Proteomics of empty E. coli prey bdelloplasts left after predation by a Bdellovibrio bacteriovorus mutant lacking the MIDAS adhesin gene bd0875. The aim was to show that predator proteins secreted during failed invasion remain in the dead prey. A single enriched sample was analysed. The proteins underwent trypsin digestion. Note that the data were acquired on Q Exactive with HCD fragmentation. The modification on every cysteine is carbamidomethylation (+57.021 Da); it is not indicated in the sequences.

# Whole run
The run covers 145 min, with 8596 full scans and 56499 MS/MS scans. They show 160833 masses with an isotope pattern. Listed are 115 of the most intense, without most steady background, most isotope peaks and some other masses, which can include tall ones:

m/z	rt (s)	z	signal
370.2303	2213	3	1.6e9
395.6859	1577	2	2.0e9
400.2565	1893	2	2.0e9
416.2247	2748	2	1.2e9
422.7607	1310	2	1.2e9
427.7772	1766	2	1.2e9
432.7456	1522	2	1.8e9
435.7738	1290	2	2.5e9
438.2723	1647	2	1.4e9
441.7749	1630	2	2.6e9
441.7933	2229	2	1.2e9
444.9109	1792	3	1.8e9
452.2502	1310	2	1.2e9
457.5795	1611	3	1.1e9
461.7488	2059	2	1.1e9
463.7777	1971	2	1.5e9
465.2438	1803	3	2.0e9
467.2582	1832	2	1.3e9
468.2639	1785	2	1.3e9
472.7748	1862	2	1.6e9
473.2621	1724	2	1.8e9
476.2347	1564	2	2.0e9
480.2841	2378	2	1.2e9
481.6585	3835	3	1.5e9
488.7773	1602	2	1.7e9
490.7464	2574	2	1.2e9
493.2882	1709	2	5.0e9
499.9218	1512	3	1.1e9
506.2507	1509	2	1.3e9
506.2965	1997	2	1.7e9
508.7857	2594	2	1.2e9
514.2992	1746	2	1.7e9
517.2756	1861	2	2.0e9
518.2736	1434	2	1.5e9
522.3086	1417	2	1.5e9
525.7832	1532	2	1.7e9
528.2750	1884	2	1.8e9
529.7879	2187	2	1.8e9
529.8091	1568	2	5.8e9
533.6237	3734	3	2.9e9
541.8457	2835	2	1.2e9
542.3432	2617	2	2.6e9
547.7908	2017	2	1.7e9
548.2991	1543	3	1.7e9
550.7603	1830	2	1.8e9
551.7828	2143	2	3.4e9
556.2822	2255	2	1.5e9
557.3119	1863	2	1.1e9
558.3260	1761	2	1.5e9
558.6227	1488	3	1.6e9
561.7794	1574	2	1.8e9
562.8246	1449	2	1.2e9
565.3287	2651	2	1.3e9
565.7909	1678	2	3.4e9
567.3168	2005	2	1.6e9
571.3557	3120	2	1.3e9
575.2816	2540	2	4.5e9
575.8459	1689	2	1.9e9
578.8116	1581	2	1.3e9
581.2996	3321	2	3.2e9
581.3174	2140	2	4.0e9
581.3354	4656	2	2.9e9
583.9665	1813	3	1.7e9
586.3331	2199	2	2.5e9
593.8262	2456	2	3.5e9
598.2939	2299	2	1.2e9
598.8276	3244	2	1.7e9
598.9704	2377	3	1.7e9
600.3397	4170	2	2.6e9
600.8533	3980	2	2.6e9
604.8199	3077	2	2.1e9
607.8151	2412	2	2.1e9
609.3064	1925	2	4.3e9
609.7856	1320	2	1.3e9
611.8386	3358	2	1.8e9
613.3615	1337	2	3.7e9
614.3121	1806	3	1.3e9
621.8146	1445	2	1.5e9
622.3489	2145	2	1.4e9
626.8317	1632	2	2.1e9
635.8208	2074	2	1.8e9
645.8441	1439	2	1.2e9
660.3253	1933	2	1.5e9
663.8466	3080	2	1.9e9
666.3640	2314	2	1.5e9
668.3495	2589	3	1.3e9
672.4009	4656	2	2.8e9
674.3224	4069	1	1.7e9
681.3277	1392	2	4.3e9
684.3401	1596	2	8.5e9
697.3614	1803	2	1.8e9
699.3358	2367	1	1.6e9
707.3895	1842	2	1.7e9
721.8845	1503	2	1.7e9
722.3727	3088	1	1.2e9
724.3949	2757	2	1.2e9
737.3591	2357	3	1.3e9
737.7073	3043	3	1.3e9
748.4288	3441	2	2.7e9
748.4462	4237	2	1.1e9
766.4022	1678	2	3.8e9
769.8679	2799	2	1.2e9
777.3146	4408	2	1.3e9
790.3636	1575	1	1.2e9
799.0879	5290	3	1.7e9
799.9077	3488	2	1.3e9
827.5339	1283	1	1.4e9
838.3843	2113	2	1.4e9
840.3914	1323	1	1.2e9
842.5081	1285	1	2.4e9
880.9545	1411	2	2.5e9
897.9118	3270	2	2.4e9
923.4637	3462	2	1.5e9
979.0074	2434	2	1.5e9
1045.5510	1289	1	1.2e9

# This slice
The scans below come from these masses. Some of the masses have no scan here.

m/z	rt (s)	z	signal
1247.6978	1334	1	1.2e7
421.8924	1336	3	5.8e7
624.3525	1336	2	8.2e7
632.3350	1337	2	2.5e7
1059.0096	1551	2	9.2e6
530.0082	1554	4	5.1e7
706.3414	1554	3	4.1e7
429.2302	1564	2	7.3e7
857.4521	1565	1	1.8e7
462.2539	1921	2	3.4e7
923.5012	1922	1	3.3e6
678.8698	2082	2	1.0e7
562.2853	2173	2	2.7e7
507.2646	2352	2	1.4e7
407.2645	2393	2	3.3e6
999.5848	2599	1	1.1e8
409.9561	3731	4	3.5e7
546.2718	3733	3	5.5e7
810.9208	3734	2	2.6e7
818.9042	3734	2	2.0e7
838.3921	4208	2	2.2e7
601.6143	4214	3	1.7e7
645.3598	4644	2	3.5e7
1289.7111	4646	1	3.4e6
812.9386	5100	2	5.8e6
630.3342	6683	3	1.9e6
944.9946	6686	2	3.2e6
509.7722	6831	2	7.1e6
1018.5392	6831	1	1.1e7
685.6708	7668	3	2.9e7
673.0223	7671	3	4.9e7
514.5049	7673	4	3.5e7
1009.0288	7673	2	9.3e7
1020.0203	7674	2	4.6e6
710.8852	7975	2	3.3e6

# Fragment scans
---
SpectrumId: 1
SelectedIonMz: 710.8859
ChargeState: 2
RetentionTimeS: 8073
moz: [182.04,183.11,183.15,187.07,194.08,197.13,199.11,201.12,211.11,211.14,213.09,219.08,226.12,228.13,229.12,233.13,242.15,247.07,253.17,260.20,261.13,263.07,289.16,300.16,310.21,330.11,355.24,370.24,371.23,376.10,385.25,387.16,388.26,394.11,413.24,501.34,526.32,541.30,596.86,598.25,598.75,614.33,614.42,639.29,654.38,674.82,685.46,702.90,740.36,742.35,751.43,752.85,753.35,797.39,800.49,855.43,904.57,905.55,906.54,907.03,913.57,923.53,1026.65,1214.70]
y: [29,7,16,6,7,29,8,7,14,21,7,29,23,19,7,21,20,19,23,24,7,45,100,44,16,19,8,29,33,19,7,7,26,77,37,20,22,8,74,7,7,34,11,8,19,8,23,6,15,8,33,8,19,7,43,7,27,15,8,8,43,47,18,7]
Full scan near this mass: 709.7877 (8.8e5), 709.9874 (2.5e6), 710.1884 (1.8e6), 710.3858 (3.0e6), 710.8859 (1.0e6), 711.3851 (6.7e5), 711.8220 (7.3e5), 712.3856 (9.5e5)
Match: no confident match

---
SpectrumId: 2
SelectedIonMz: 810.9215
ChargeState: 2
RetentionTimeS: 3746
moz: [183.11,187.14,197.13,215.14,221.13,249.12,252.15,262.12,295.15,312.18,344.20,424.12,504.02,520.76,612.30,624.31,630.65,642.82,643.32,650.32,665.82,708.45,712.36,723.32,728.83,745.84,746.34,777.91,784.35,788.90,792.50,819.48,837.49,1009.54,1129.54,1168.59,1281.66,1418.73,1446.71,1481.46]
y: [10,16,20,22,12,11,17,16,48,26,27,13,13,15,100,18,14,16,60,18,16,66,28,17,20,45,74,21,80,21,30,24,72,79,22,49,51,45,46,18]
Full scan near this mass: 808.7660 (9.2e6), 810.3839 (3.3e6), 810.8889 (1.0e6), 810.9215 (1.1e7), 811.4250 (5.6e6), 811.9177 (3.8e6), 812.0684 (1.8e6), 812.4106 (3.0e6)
Match: ITFIDGDEGILLHR and a sodium ion in place of a proton (+21.982 Da), position not fixed by the fragments (prob. 40%)
Fragment annotation: 612.30 -> b(5)+; 784.35 -> b(7)+; 1009.54 -> y(9)+; 837.49 -> y(7)+; 708.45 -> y(6)+; 295.15 -> y(2)-NH3+; 344.20 -> b(3)-H2O+; 312.18 -> y(2)+; 819.48 -> y(7)-H2O+; 215.14 -> b(2)+; 197.13 -> b(2)-H2O+; 187.14 -> a(2)+; 221.13 -> internal TF-CO; 249.12 -> internal TF

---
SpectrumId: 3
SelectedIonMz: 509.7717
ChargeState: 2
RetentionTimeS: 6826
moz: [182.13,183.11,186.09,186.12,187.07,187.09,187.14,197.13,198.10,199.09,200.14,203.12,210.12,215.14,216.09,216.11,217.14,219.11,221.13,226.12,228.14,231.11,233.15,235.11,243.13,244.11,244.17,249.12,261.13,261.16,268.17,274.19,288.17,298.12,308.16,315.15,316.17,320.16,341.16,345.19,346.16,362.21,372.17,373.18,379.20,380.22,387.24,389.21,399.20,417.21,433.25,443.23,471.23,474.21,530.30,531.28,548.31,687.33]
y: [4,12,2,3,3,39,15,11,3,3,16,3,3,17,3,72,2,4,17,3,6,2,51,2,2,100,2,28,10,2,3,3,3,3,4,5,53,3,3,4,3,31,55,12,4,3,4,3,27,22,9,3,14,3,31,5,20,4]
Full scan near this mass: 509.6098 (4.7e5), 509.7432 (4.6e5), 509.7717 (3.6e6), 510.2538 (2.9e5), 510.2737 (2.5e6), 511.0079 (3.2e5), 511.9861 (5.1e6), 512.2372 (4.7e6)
Match: GWQVPAFTL (prob. 98%)
Fragment annotation: 244.11 -> b(2)+; 216.11 -> a(2)+; 372.17 -> b(3)+; 316.17 -> internal PAF; 233.15 -> y(2)+; 530.30 -> y(5)-H2O+; 362.21 -> y(3)-H2O+; 249.12 -> internal FT; 417.21 -> internal PAFT; 548.31 -> y(5)+; 215.14 -> y(2)-H2O+; 221.13 -> internal FT-CO; 200.14 -> internal QV-CO; 471.23 -> b(4)+; 197.13 -> internal VP; 433.25 -> y(4)-H2O+; 228.14 -> internal QV; 315.15 -> internal WQ; 219.11 -> internal AF; 320.16 -> internal AFT; 268.17 -> internal VPA; 380.22 -> y(3)+; 231.11 -> internal FT-H2O

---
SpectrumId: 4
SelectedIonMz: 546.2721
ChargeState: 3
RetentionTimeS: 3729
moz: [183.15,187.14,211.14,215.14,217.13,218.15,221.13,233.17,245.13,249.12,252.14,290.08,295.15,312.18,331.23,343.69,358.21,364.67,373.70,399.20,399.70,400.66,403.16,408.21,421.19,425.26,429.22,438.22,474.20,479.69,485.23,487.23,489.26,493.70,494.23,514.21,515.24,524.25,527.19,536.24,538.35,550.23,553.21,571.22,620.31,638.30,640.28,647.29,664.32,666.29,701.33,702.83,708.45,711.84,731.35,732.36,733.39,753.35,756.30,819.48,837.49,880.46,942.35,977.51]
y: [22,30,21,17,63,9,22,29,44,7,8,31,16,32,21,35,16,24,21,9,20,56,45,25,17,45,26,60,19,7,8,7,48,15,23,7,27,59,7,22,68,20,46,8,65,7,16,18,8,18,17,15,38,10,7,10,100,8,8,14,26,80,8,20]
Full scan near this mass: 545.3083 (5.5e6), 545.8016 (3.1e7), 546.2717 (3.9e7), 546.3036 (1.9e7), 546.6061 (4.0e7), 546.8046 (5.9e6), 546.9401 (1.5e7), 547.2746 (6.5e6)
Match: ITFIDGDEGILLHR + a calcium ion in place of two protons (+37.947 Da) (site open) (prob. 90%)
Fragment annotation: 538.35 -> y(4)+; 524.25 -> y(9)++; 425.26 -> y(3)+; 708.45 -> y(6)+; 312.18 -> y(2)+; 187.14 -> a(2)+; 515.24 -> y(9)-H2O++; 837.49 -> y(7)+; 215.14 -> b(2)+; 295.15 -> y(2)-NH3+; 702.83 -> y(12)-H2O++; 819.48 -> y(7)-H2O+; 711.84 -> y(12)++; 753.35 -> y(13)-H2O++; 638.30 -> y(11)++; 487.23 -> y(8)-NH3++

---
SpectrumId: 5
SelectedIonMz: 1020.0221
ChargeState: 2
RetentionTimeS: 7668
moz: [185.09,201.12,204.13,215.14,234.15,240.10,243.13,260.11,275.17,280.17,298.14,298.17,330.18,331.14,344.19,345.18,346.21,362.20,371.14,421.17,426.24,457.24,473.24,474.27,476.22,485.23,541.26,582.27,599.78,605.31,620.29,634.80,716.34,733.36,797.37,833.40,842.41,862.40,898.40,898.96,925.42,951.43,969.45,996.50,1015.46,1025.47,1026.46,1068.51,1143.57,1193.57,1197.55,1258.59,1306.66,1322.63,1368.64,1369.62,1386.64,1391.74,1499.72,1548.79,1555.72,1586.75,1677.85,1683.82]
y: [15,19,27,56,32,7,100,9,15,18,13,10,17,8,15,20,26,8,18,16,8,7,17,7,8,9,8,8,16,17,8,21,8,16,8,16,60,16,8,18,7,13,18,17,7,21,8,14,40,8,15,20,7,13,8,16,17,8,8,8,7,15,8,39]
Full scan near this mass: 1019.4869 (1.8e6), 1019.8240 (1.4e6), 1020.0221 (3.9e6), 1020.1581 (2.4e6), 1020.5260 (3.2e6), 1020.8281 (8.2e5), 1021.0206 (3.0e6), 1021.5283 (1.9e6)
Match: unknown

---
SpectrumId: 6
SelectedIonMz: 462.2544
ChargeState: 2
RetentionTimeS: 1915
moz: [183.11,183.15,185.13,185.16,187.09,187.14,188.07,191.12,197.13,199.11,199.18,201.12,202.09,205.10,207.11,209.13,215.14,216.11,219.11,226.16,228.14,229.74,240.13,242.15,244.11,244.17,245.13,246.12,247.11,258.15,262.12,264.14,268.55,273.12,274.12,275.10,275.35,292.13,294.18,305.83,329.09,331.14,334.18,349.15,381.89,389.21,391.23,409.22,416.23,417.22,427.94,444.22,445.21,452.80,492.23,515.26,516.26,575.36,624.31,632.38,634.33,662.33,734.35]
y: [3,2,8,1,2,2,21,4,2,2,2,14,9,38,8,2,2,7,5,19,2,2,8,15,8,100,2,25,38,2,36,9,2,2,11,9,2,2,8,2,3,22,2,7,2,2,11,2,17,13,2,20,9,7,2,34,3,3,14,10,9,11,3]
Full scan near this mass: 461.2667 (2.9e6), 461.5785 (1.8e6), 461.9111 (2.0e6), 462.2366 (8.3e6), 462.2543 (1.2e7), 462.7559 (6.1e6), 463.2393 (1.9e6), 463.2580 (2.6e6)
Match: QYGIAFPK (prob. 95%)
Fragment annotation: 244.17 -> y(2)+; 515.26 -> b(5)-H2O+; 331.14 -> b(3)-H2O+; 444.22 -> b(4)-H2O+; 226.16 -> y(2)-H2O+; 242.15 -> internal GIA; 274.12 -> b(2)-H2O+; 391.23 -> y(3)+; 662.33 -> b(6)-H2O+; 632.38 -> y(6)+; 275.10 -> b(2)-NH3+; 445.21 -> b(4)-NH3+; 264.14 -> a(2)+; 349.15 -> b(3)+; 575.36 -> y(5)+; 334.18 -> internal YGI; 292.13 -> b(2)+

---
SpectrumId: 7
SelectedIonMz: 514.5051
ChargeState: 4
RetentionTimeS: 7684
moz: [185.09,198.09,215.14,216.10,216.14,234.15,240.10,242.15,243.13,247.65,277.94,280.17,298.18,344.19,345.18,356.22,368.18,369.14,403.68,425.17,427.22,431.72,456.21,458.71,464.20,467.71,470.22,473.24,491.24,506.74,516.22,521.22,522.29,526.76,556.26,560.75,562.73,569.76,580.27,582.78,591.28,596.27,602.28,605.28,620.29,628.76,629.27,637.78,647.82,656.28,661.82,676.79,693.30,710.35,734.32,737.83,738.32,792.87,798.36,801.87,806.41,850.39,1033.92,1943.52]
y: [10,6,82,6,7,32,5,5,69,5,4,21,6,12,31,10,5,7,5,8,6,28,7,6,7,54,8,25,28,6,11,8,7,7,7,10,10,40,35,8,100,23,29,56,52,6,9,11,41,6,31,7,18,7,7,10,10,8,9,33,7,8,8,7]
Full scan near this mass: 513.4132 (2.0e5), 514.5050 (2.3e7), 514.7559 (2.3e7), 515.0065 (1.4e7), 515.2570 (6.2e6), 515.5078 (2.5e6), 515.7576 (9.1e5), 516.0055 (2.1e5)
Match: unidentified

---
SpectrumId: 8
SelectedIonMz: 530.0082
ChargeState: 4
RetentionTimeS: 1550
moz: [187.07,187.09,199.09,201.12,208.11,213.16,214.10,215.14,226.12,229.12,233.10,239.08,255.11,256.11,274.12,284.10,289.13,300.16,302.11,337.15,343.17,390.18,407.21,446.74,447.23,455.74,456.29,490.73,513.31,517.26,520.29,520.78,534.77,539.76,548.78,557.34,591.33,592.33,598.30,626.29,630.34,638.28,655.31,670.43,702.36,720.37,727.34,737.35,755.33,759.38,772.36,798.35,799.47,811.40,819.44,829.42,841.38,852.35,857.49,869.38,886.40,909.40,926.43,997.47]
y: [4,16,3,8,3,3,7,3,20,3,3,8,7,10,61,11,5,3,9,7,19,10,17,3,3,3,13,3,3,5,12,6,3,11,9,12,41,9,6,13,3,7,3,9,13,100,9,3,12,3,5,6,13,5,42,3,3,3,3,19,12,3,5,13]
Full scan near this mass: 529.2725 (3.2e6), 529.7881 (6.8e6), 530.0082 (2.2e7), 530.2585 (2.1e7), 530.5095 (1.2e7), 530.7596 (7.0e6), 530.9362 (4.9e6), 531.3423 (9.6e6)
Match: DWADRPGEENKVEAITMR (prob. 90%)
Fragment annotation: 720.37 -> y(6)+; 274.12 -> a(2)+; 819.44 -> y(7)+; 591.33 -> y(5)+; 343.17 -> internal ADR; 407.21 -> y(3)+; 702.36 -> y(6)-H2O+; 520.29 -> y(4)+; 755.33 -> b(13)-NH3++; 390.18 -> y(3)-NH3+; 302.11 -> b(2)+; 201.12 -> internal VE-CO; 798.35 -> b(7)+; 289.13 -> y(2)-NH3+; 187.07 -> internal AD; 229.12 -> internal VE; 300.16 -> internal VEA; 215.14 -> internal IT; 233.10 -> internal TM

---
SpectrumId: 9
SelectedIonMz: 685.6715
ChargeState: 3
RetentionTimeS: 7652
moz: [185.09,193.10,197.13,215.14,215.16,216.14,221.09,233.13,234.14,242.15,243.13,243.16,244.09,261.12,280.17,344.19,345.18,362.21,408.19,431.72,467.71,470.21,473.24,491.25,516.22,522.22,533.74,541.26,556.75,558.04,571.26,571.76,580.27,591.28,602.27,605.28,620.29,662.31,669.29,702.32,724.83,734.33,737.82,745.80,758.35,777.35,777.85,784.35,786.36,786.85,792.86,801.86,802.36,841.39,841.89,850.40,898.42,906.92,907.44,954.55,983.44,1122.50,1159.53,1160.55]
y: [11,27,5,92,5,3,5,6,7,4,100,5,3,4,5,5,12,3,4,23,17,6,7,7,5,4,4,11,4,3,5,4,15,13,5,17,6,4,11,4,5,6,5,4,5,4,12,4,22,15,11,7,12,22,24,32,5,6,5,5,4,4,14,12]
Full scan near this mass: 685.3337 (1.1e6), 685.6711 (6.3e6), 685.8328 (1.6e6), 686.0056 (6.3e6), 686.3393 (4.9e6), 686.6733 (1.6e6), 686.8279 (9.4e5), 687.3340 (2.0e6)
Match: not identified

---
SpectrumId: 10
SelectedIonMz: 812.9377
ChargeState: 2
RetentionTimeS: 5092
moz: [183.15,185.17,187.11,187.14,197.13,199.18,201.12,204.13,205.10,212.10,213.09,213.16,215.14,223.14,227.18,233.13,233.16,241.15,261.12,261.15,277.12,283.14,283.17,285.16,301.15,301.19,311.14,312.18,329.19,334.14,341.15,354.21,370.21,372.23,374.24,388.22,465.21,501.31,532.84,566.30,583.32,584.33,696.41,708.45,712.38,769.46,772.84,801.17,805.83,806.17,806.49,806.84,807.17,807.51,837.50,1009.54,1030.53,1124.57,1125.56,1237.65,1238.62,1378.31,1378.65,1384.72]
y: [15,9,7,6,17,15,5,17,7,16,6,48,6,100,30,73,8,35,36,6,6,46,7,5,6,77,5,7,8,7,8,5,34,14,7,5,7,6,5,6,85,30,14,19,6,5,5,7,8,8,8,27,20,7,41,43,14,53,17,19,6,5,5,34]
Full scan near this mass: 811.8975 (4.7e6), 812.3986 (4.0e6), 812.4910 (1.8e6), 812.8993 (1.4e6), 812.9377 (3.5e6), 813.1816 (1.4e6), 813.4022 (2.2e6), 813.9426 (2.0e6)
Relative to scan 4, the neutral mass is about 11.93 Da lighter. Recurring here: that scan's y(2)+, y(6)+ and y(7)+.
Match: (+26)-ITFIDGDEGILLHR (prob. 80%)
Fragment annotation: 223.14 -> b(2)-H2O+; 1124.57 -> y(10)+; 213.16 -> a(2)+; 1009.54 -> y(9)+; 837.50 -> y(7)+; 241.15 -> b(2)+; 370.21 -> b(3)-H2O+; 1384.72 -> y(12)+; 708.45 -> y(6)+; 1237.65 -> y(11)+; 312.18 -> y(2)+; 388.22 -> b(3)+

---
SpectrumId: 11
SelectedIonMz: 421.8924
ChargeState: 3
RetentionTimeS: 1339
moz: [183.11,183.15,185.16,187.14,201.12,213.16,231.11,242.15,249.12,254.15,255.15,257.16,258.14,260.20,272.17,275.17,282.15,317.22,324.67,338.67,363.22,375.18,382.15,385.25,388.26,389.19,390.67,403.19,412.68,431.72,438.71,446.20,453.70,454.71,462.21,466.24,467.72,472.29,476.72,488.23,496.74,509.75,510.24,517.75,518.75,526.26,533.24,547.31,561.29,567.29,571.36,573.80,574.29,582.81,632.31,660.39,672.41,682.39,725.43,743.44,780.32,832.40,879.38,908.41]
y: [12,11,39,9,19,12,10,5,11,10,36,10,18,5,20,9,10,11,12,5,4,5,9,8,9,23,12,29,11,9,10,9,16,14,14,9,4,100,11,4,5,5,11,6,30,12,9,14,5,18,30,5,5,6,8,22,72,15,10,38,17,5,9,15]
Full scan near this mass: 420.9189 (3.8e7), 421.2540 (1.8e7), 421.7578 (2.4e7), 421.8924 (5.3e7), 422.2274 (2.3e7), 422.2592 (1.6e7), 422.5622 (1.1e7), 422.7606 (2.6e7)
Match: VLVPTQEAIQK with a calcium ion in place of two protons (+37.947 Da); the site is not settled (prob. 40%)
Fragment annotation: 185.16 -> a(2)+; 258.14 -> y(2)-NH3+; 526.26 -> y(9)++; 213.16 -> b(2)+; 476.72 -> y(8)++; 257.16 -> y(2)-H2O+; 388.26 -> y(3)+; 275.17 -> y(2)+; 582.81 -> y(10)++; 517.75 -> y(9)-NH3++; 574.29 -> y(10)-NH3++; 573.80 -> y(10)-H2O++; 467.72 -> y(8)-H2O++

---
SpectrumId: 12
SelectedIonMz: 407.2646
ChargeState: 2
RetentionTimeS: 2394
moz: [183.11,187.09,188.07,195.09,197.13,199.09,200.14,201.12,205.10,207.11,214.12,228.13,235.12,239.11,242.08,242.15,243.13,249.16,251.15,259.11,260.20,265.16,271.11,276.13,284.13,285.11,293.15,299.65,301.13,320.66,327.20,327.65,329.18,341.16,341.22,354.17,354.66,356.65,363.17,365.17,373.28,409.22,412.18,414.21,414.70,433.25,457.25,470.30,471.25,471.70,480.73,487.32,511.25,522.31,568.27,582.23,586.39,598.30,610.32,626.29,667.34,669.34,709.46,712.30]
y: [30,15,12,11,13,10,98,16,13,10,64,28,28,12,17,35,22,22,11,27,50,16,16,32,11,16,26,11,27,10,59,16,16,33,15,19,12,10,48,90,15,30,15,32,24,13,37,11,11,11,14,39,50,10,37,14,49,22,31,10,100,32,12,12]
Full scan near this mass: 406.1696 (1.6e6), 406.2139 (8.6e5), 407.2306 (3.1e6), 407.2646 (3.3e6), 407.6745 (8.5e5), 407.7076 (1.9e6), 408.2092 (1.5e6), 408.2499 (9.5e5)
Match: NLVNLLK (prob. 90%)
Fragment annotation: 200.14 -> a(2)+; 327.20 -> b(3)+; 260.20 -> y(2)+; 586.39 -> y(5)+; 487.32 -> y(4)+; 228.13 -> b(2)+; 341.22 -> internal NLL; 373.28 -> y(3)+; 470.30 -> y(4)-NH3+

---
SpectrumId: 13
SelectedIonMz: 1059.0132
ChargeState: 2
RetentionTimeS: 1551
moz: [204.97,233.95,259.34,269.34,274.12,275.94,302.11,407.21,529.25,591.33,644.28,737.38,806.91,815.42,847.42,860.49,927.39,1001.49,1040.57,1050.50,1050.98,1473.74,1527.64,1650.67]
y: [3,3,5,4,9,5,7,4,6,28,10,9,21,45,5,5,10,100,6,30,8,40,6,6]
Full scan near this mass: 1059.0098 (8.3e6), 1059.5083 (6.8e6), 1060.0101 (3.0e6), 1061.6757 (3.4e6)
Same neutral mass as scan 8, at another charge and at about the same time. The peaks in common include scan 8's b(2)+, y(3)+ and y(5)+.
Match: DWADRPGEENKVEAITMR (prob. 90%)
Fragment annotation: 1001.49 -> y(17)++; 815.42 -> y(14)++; 1473.74 -> y(13)+; 1050.50 -> parent-NH3++; 591.33 -> y(5)+; 806.91 -> y(14)-NH3++; 927.39 -> b(8)+; 644.28 -> b(5)+; 274.12 -> a(2)+; 737.38 -> y(13)++; 302.11 -> b(2)+; 529.25 -> internal WADR; 407.21 -> y(3)+

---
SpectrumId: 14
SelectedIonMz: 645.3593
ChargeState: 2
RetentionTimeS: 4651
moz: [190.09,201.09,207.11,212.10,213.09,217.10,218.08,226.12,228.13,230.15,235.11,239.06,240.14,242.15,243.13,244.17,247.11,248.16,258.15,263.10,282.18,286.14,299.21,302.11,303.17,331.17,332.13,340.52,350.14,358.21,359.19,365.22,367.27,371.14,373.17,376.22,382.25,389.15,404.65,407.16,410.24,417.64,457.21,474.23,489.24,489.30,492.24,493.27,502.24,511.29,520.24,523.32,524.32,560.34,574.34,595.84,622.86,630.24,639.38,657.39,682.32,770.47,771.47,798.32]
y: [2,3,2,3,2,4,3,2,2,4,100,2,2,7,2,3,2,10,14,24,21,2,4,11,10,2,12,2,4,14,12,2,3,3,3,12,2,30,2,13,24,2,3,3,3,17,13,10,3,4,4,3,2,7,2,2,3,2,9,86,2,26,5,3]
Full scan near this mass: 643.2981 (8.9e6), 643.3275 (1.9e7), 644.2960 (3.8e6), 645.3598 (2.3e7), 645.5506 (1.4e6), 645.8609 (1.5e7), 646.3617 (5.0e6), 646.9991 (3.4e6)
Match: DFSGIIPALQTK (prob. 99%)
Fragment annotation: 235.11 -> a(2)+; 657.39 -> y(6)+; 389.15 -> b(4)-H2O+; 770.47 -> y(7)+; 263.10 -> b(2)+; 410.24 -> internal PALQ; 282.18 -> internal IPA; 489.30 -> y(4)+; 358.21 -> y(3)-H2O+; 258.15 -> internal SGI; 492.24 -> a(5)+; 407.16 -> b(4)+; 359.19 -> y(3)-NH3+; 332.13 -> b(3)-H2O+; 376.22 -> y(3)+; 248.16 -> y(2)+; 639.38 -> y(6)-H2O+; 560.34 -> y(5)+; 242.15 -> internal LQ; 230.15 -> y(2)-H2O+; 511.29 -> internal PALQT; 520.24 -> b(5)+; 350.14 -> b(3)+; 502.24 -> b(5)-H2O+; 240.14 -> internal SGI-H2O

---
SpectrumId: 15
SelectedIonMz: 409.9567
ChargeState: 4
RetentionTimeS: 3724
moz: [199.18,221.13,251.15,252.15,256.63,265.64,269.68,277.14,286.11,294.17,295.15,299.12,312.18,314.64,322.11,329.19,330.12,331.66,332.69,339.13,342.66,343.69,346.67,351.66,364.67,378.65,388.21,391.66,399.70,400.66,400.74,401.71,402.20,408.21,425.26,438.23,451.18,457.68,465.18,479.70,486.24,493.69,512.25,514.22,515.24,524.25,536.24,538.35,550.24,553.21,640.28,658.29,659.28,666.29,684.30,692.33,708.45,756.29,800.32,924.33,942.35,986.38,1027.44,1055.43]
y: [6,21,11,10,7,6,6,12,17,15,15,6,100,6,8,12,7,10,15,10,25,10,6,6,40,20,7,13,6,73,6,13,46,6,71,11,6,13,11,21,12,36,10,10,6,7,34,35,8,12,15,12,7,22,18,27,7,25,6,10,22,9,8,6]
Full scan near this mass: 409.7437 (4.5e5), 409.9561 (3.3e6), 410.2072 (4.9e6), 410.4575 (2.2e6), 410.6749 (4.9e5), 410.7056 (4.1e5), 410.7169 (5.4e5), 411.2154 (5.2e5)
Same neutral mass as scan 4, at another charge and at about the same time. Recurring here: scan 4's y(2)+, y(3)+, y(4)+, y(6)+ and y(9)++.
Match: ITFIDGDEGILLHR and a calcium ion in place of two protons (+37.947 Da), position not fixed by the fragments (prob. 90%)
Fragment annotation: 312.18 -> y(2)+; 425.26 -> y(3)+; 538.35 -> y(4)+; 295.15 -> y(2)-NH3+; 294.17 -> y(2)-H2O+; 986.38 -> b(9)+; 524.25 -> y(9)++; 708.45 -> y(6)+; 269.68 -> y(4)++; 800.32 -> b(7)+

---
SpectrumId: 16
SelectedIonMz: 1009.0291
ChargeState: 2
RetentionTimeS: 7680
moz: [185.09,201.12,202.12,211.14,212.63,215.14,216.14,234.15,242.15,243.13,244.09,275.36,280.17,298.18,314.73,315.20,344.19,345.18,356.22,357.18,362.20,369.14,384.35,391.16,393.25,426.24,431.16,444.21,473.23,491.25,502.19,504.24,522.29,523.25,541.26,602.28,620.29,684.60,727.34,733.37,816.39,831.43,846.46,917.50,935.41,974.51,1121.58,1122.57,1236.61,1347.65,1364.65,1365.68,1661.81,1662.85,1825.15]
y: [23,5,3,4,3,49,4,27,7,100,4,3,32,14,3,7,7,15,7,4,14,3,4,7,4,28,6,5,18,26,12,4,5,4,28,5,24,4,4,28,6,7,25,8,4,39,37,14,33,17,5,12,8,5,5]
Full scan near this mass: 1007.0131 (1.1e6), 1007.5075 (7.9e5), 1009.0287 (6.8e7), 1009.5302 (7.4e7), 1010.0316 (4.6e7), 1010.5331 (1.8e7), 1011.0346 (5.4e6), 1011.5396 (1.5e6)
Match: LELPSLQDFGALLEEQSK (prob. 99%)
Fragment annotation: 243.13 -> b(2)+; 215.14 -> a(2)+; 974.51 -> y(9)+; 1121.58 -> y(10)+; 1236.61 -> y(11)+; 280.17 -> internal LPS-H2O; 541.26 -> internal PSLQD; 426.24 -> internal PSLQ; 733.37 -> y(6)+; 234.15 -> y(2)+; 491.25 -> y(4)+; 846.46 -> y(7)+; 620.29 -> y(5)+; 185.09 -> internal PS; 473.23 -> y(4)-H2O+; 1347.65 -> y(12)-NH3+; 345.18 -> y(3)-NH3+; 298.18 -> internal LPS; 362.20 -> y(3)+; 917.50 -> y(8)+; 391.16 -> internal QDF; 344.19 -> y(3)-H2O+; 356.22 -> b(3)+; 831.43 -> y(15)++; 242.15 -> internal LQ; 602.28 -> y(5)-H2O+; 1364.65 -> y(12)+; 522.29 -> b(5)-H2O+; 201.12 -> internal SL; 444.21 -> internal SLQD; 357.18 -> internal LQD; 244.09 -> internal QD; 504.24 -> internal LQDF; 216.14 -> y(2)-H2O+; 211.14 -> internal LP

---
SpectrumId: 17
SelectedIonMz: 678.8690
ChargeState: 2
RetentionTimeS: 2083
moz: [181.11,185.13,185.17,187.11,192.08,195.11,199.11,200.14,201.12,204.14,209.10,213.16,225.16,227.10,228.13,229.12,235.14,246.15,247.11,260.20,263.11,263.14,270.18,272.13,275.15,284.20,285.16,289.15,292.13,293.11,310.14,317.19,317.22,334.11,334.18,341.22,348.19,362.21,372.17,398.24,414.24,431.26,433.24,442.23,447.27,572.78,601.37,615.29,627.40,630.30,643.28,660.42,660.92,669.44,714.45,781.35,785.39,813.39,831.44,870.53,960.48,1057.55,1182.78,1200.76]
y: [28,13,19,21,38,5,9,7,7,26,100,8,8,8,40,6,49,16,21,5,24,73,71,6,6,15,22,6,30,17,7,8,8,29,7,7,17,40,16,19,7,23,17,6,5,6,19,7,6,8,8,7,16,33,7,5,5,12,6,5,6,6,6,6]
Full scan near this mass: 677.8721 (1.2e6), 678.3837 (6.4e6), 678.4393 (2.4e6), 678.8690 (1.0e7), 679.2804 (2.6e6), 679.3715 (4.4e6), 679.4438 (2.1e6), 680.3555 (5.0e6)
Match: AHYDGVLGINIGK (prob. 99%)
Fragment annotation: 209.10 -> b(2)+; 270.18 -> internal GVL; 181.11 -> a(2)+; 204.14 -> y(2)+; 431.26 -> y(4)+; 285.16 -> internal GIN; 187.11 -> y(2)-NH3+; 398.24 -> internal LGIN; 601.37 -> y(6)+; 372.17 -> b(3)+; 284.20 -> internal LGI; 813.39 -> b(8)+; 643.28 -> b(6)+; 317.22 -> y(3)+; 341.22 -> internal INI; 414.24 -> y(4)-NH3+; 714.45 -> y(7)+; 615.29 -> a(6)+; 272.13 -> internal DGV; 785.39 -> a(8)+

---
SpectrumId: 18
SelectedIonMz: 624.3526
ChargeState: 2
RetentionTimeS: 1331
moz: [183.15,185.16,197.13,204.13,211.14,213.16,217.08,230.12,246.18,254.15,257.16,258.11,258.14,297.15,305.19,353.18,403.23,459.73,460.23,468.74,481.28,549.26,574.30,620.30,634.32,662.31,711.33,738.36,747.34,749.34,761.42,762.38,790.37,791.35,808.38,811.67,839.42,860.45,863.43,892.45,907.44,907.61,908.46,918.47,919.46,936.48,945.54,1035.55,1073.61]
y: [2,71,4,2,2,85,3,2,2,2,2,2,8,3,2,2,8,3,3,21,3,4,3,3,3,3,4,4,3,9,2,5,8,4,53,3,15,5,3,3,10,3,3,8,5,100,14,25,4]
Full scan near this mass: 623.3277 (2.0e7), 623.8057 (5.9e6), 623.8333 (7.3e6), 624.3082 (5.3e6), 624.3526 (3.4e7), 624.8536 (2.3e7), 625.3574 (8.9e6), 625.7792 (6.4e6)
Match: VLVPTQEAIQK, carrying a sodium ion in place of a proton (+21.982 Da) at an undetermined site (prob. 90%)
Fragment annotation: 936.48 -> y(8)+; 213.16 -> b(2)+; 185.16 -> a(2)+; 1035.55 -> y(9)+; 468.74 -> y(8)++; 839.42 -> y(7)+; 258.14 -> y(2)-NH3+; 918.47 -> y(8)-H2O+; 919.46 -> y(8)-NH3+; 860.45 -> b(8)+; 738.36 -> y(6)+; 197.13 -> internal VP; 297.15 -> y(5)-NH3++; 662.31 -> internal PTQE(na)AI; 460.23 -> y(8)-NH3++; 459.73 -> y(8)-H2O++; 257.16 -> y(2)-H2O+; 230.12 -> internal TQ

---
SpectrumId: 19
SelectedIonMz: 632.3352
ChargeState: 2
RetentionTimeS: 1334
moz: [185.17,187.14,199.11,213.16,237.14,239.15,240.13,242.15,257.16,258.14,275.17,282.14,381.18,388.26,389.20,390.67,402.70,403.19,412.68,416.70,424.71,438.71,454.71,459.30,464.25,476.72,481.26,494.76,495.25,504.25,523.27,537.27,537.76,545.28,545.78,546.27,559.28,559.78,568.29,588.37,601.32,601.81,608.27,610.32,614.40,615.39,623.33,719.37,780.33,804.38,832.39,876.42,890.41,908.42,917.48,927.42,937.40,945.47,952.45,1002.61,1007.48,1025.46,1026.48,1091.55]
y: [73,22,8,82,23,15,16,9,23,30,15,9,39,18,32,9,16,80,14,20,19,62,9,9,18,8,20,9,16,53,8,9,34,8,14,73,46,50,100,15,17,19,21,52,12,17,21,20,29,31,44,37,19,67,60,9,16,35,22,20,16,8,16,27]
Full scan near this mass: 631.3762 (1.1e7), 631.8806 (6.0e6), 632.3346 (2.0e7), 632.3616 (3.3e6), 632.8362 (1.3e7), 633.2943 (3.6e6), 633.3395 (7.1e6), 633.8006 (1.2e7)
Against scan 18, the neutral mass is about 15.97 Da heavier. Recurring here: scan 18's b(2)+. Moved by the same mass, divided by the ion's charge: that scan's b(8)+ to 876.42, y(8)+ to 952.45, y(8)++ to 476.72.
Match: VLVPTQEAIQK + a calcium ion in place of two protons (+37.947 Da) (site open) (prob. 90%)
Fragment annotation: 213.16 -> b(2)+; 185.17 -> a(2)+; 876.42 -> b(8)+; 258.14 -> y(2)-NH3+; 257.16 -> y(2)-H2O+; 952.45 -> y(8)+; 623.33 -> parent-H2O++; 608.27 -> y(5)-H2O+; 388.26 -> y(3)+; 275.17 -> y(2)+; 459.30 -> y(4)+; 476.72 -> y(8)++

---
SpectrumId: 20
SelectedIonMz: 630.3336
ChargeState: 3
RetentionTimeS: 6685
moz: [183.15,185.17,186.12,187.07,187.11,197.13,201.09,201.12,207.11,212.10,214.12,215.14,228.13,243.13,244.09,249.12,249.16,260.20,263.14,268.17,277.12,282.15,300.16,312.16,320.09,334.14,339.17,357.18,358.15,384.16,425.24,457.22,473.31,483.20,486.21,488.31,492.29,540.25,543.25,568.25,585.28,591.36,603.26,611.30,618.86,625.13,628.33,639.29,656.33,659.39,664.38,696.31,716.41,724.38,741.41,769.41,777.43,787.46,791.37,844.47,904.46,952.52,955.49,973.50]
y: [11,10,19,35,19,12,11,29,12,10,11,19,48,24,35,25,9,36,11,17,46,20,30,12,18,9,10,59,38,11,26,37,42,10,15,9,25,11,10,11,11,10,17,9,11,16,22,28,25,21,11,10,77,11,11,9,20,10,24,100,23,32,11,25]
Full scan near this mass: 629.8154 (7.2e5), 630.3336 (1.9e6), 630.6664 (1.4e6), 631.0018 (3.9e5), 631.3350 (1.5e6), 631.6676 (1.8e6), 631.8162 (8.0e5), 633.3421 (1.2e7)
Match: INELEGIFEGAGWNVIK (prob. 99%)
Fragment annotation: 844.47 -> y(8)+; 716.41 -> y(6)+; 357.18 -> b(3)+; 228.13 -> b(2)+; 473.31 -> y(4)+; 457.22 -> internal GWNV; 260.20 -> y(2)+; 300.16 -> internal LEG; 639.29 -> b(6)-NH3+; 656.33 -> b(6)+; 973.50 -> y(9)+; 628.33 -> a(6)+; 659.39 -> y(5)+; 282.15 -> internal LEG-H2O; 741.41 -> a(7)+; 339.17 -> b(3)-H2O+; 787.46 -> y(7)+; 769.41 -> b(7)+; 334.14 -> internal FEG

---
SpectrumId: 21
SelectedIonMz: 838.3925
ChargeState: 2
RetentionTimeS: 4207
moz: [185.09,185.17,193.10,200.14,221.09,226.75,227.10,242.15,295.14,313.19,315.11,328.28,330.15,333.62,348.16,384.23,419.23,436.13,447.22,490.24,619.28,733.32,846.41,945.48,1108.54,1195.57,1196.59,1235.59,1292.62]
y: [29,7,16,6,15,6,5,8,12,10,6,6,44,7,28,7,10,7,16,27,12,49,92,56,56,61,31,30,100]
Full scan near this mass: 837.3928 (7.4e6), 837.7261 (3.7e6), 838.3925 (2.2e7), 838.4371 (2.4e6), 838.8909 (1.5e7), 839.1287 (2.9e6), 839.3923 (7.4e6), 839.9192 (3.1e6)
Match: GYYPSYVLNEWER (prob. 99%)
Fragment annotation: 1292.62 -> y(10)+; 846.41 -> y(6)+; 1195.57 -> y(9)+; 1108.54 -> y(8)+; 945.48 -> y(7)+; 733.32 -> y(5)+; 185.09 -> internal PS; 490.24 -> y(3)+; 447.22 -> internal PSYV; 193.10 -> a(2)+; 221.09 -> b(2)+; 619.28 -> y(4)+

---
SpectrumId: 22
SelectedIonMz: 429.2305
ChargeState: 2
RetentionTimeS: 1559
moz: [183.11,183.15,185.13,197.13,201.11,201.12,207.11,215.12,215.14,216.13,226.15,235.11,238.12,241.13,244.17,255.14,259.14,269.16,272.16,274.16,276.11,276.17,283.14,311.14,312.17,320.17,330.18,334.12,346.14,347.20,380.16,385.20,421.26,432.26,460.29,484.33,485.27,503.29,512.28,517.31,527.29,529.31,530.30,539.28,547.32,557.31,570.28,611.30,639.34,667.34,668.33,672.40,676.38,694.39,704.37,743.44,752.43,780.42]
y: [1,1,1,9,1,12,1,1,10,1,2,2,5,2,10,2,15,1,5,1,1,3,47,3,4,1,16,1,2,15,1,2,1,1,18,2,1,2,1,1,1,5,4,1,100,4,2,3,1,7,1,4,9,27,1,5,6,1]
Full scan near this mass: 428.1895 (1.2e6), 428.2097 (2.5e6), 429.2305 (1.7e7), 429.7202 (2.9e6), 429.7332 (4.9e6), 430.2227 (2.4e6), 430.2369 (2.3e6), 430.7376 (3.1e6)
Match: YFSLATR (prob. 99%)
Fragment annotation: 547.32 -> y(5)+; 283.14 -> a(2)+; 694.39 -> y(6)+; 460.29 -> y(4)+; 330.18 -> y(3)-NH3+; 347.20 -> y(3)+; 259.14 -> y(2)-NH3+; 201.12 -> internal SL; 676.38 -> y(6)-H2O+; 272.16 -> internal SLA; 529.31 -> y(5)-H2O+; 530.30 -> y(5)-NH3+; 311.14 -> b(2)+; 276.17 -> y(2)+; 235.11 -> internal FS; 380.16 -> b(3)-H2O+; 207.11 -> internal FS-CO; 185.13 -> internal LA; 183.11 -> internal SL-H2O

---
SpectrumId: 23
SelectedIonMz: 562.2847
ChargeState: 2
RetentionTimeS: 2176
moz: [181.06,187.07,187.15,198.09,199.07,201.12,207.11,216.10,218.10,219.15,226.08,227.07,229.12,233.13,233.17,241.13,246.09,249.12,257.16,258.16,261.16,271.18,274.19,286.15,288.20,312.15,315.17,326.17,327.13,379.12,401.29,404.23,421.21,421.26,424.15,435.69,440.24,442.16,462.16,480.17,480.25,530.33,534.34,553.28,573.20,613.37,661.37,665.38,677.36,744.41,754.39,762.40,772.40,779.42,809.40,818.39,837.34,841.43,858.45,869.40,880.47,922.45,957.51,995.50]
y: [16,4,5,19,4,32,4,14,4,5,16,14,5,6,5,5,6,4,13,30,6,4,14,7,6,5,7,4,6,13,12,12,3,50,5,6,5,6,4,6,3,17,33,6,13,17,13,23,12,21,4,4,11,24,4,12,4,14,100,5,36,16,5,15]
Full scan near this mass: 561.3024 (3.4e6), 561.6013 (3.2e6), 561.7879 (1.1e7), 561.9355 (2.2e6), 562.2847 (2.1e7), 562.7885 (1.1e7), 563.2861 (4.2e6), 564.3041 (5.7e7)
Match: QDTNMLFVR (prob. 99%)
Fragment annotation: 421.26 -> y(3)+; 880.47 -> y(7)+; 534.34 -> y(4)+; 779.42 -> y(6)+; 665.38 -> y(5)+; 226.08 -> b(2)-H2O+; 995.50 -> y(8)+; 216.10 -> a(2)+; 274.19 -> y(2)+; 227.07 -> b(2)-NH3+; 257.16 -> y(2)-NH3+; 573.20 -> b(5)-NH3+; 404.23 -> y(3)-NH3+; 442.16 -> b(4)-NH3+; 553.28 -> parent-H2O++; 327.13 -> b(3)-H2O+; 762.40 -> y(6)-NH3+

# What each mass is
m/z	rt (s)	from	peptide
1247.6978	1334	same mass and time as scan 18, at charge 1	VLVPTQEAIQK, carrying a sodium ion in place of a proton (+21.982 Da) at an undetermined site
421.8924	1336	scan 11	VLVPTQEAIQK and a calcium ion in place of two protons (+37.947 Da), position not fixed by the fragments (only a guess)
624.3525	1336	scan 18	VLVPTQEAIQK plus a sodium ion in place of a proton (+21.982 Da), site not determined
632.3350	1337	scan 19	VLVPTQEAIQK plus a calcium ion in place of two protons (+37.947 Da), site not determined
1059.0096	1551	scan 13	DWADRPGEENKVEAITMR
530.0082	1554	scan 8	DWADRPGEENKVEAITMR
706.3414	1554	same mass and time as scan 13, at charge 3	DWADRPGEENKVEAITMR
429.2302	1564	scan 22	YFSLATR
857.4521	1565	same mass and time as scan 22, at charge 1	YFSLATR
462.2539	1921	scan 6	QYGIAFPK
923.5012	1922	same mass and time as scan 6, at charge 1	QYGIAFPK
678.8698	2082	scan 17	AHYDGVLGINIGK
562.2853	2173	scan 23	QDTNMLFVR
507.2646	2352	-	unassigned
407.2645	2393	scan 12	NLVNLLK
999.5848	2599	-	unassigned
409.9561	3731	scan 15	ITFIDGDEGILLHR + a calcium ion in place of two protons (+37.947 Da) (site open)
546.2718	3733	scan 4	ITFIDGDEGILLHR with a calcium ion in place of two protons (+37.947 Da) (unlocalised)
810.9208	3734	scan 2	ITFIDGDEGILLHR with a sodium ion in place of a proton (+21.982 Da); the site is not settled (only a guess)
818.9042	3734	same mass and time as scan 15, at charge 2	ITFIDGDEGILLHR plus a calcium ion in place of two protons (+37.947 Da), site not determined
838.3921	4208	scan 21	GYYPSYVLNEWER
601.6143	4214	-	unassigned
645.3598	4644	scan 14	DFSGIIPALQTK
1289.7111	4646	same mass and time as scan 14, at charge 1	DFSGIIPALQTK
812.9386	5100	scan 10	(+26)-ITFIDGDEGILLHR (uncertain)
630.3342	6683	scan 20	INELEGIFEGAGWNVIK
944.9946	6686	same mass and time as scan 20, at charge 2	INELEGIFEGAGWNVIK
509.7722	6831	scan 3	GWQVPAFTL
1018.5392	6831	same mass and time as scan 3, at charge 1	GWQVPAFTL
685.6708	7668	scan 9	unassigned
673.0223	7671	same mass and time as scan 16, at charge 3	LELPSLQDFGALLEEQSK
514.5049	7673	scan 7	unassigned
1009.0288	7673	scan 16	LELPSLQDFGALLEEQSK
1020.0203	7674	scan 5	unassigned
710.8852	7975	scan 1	unassigned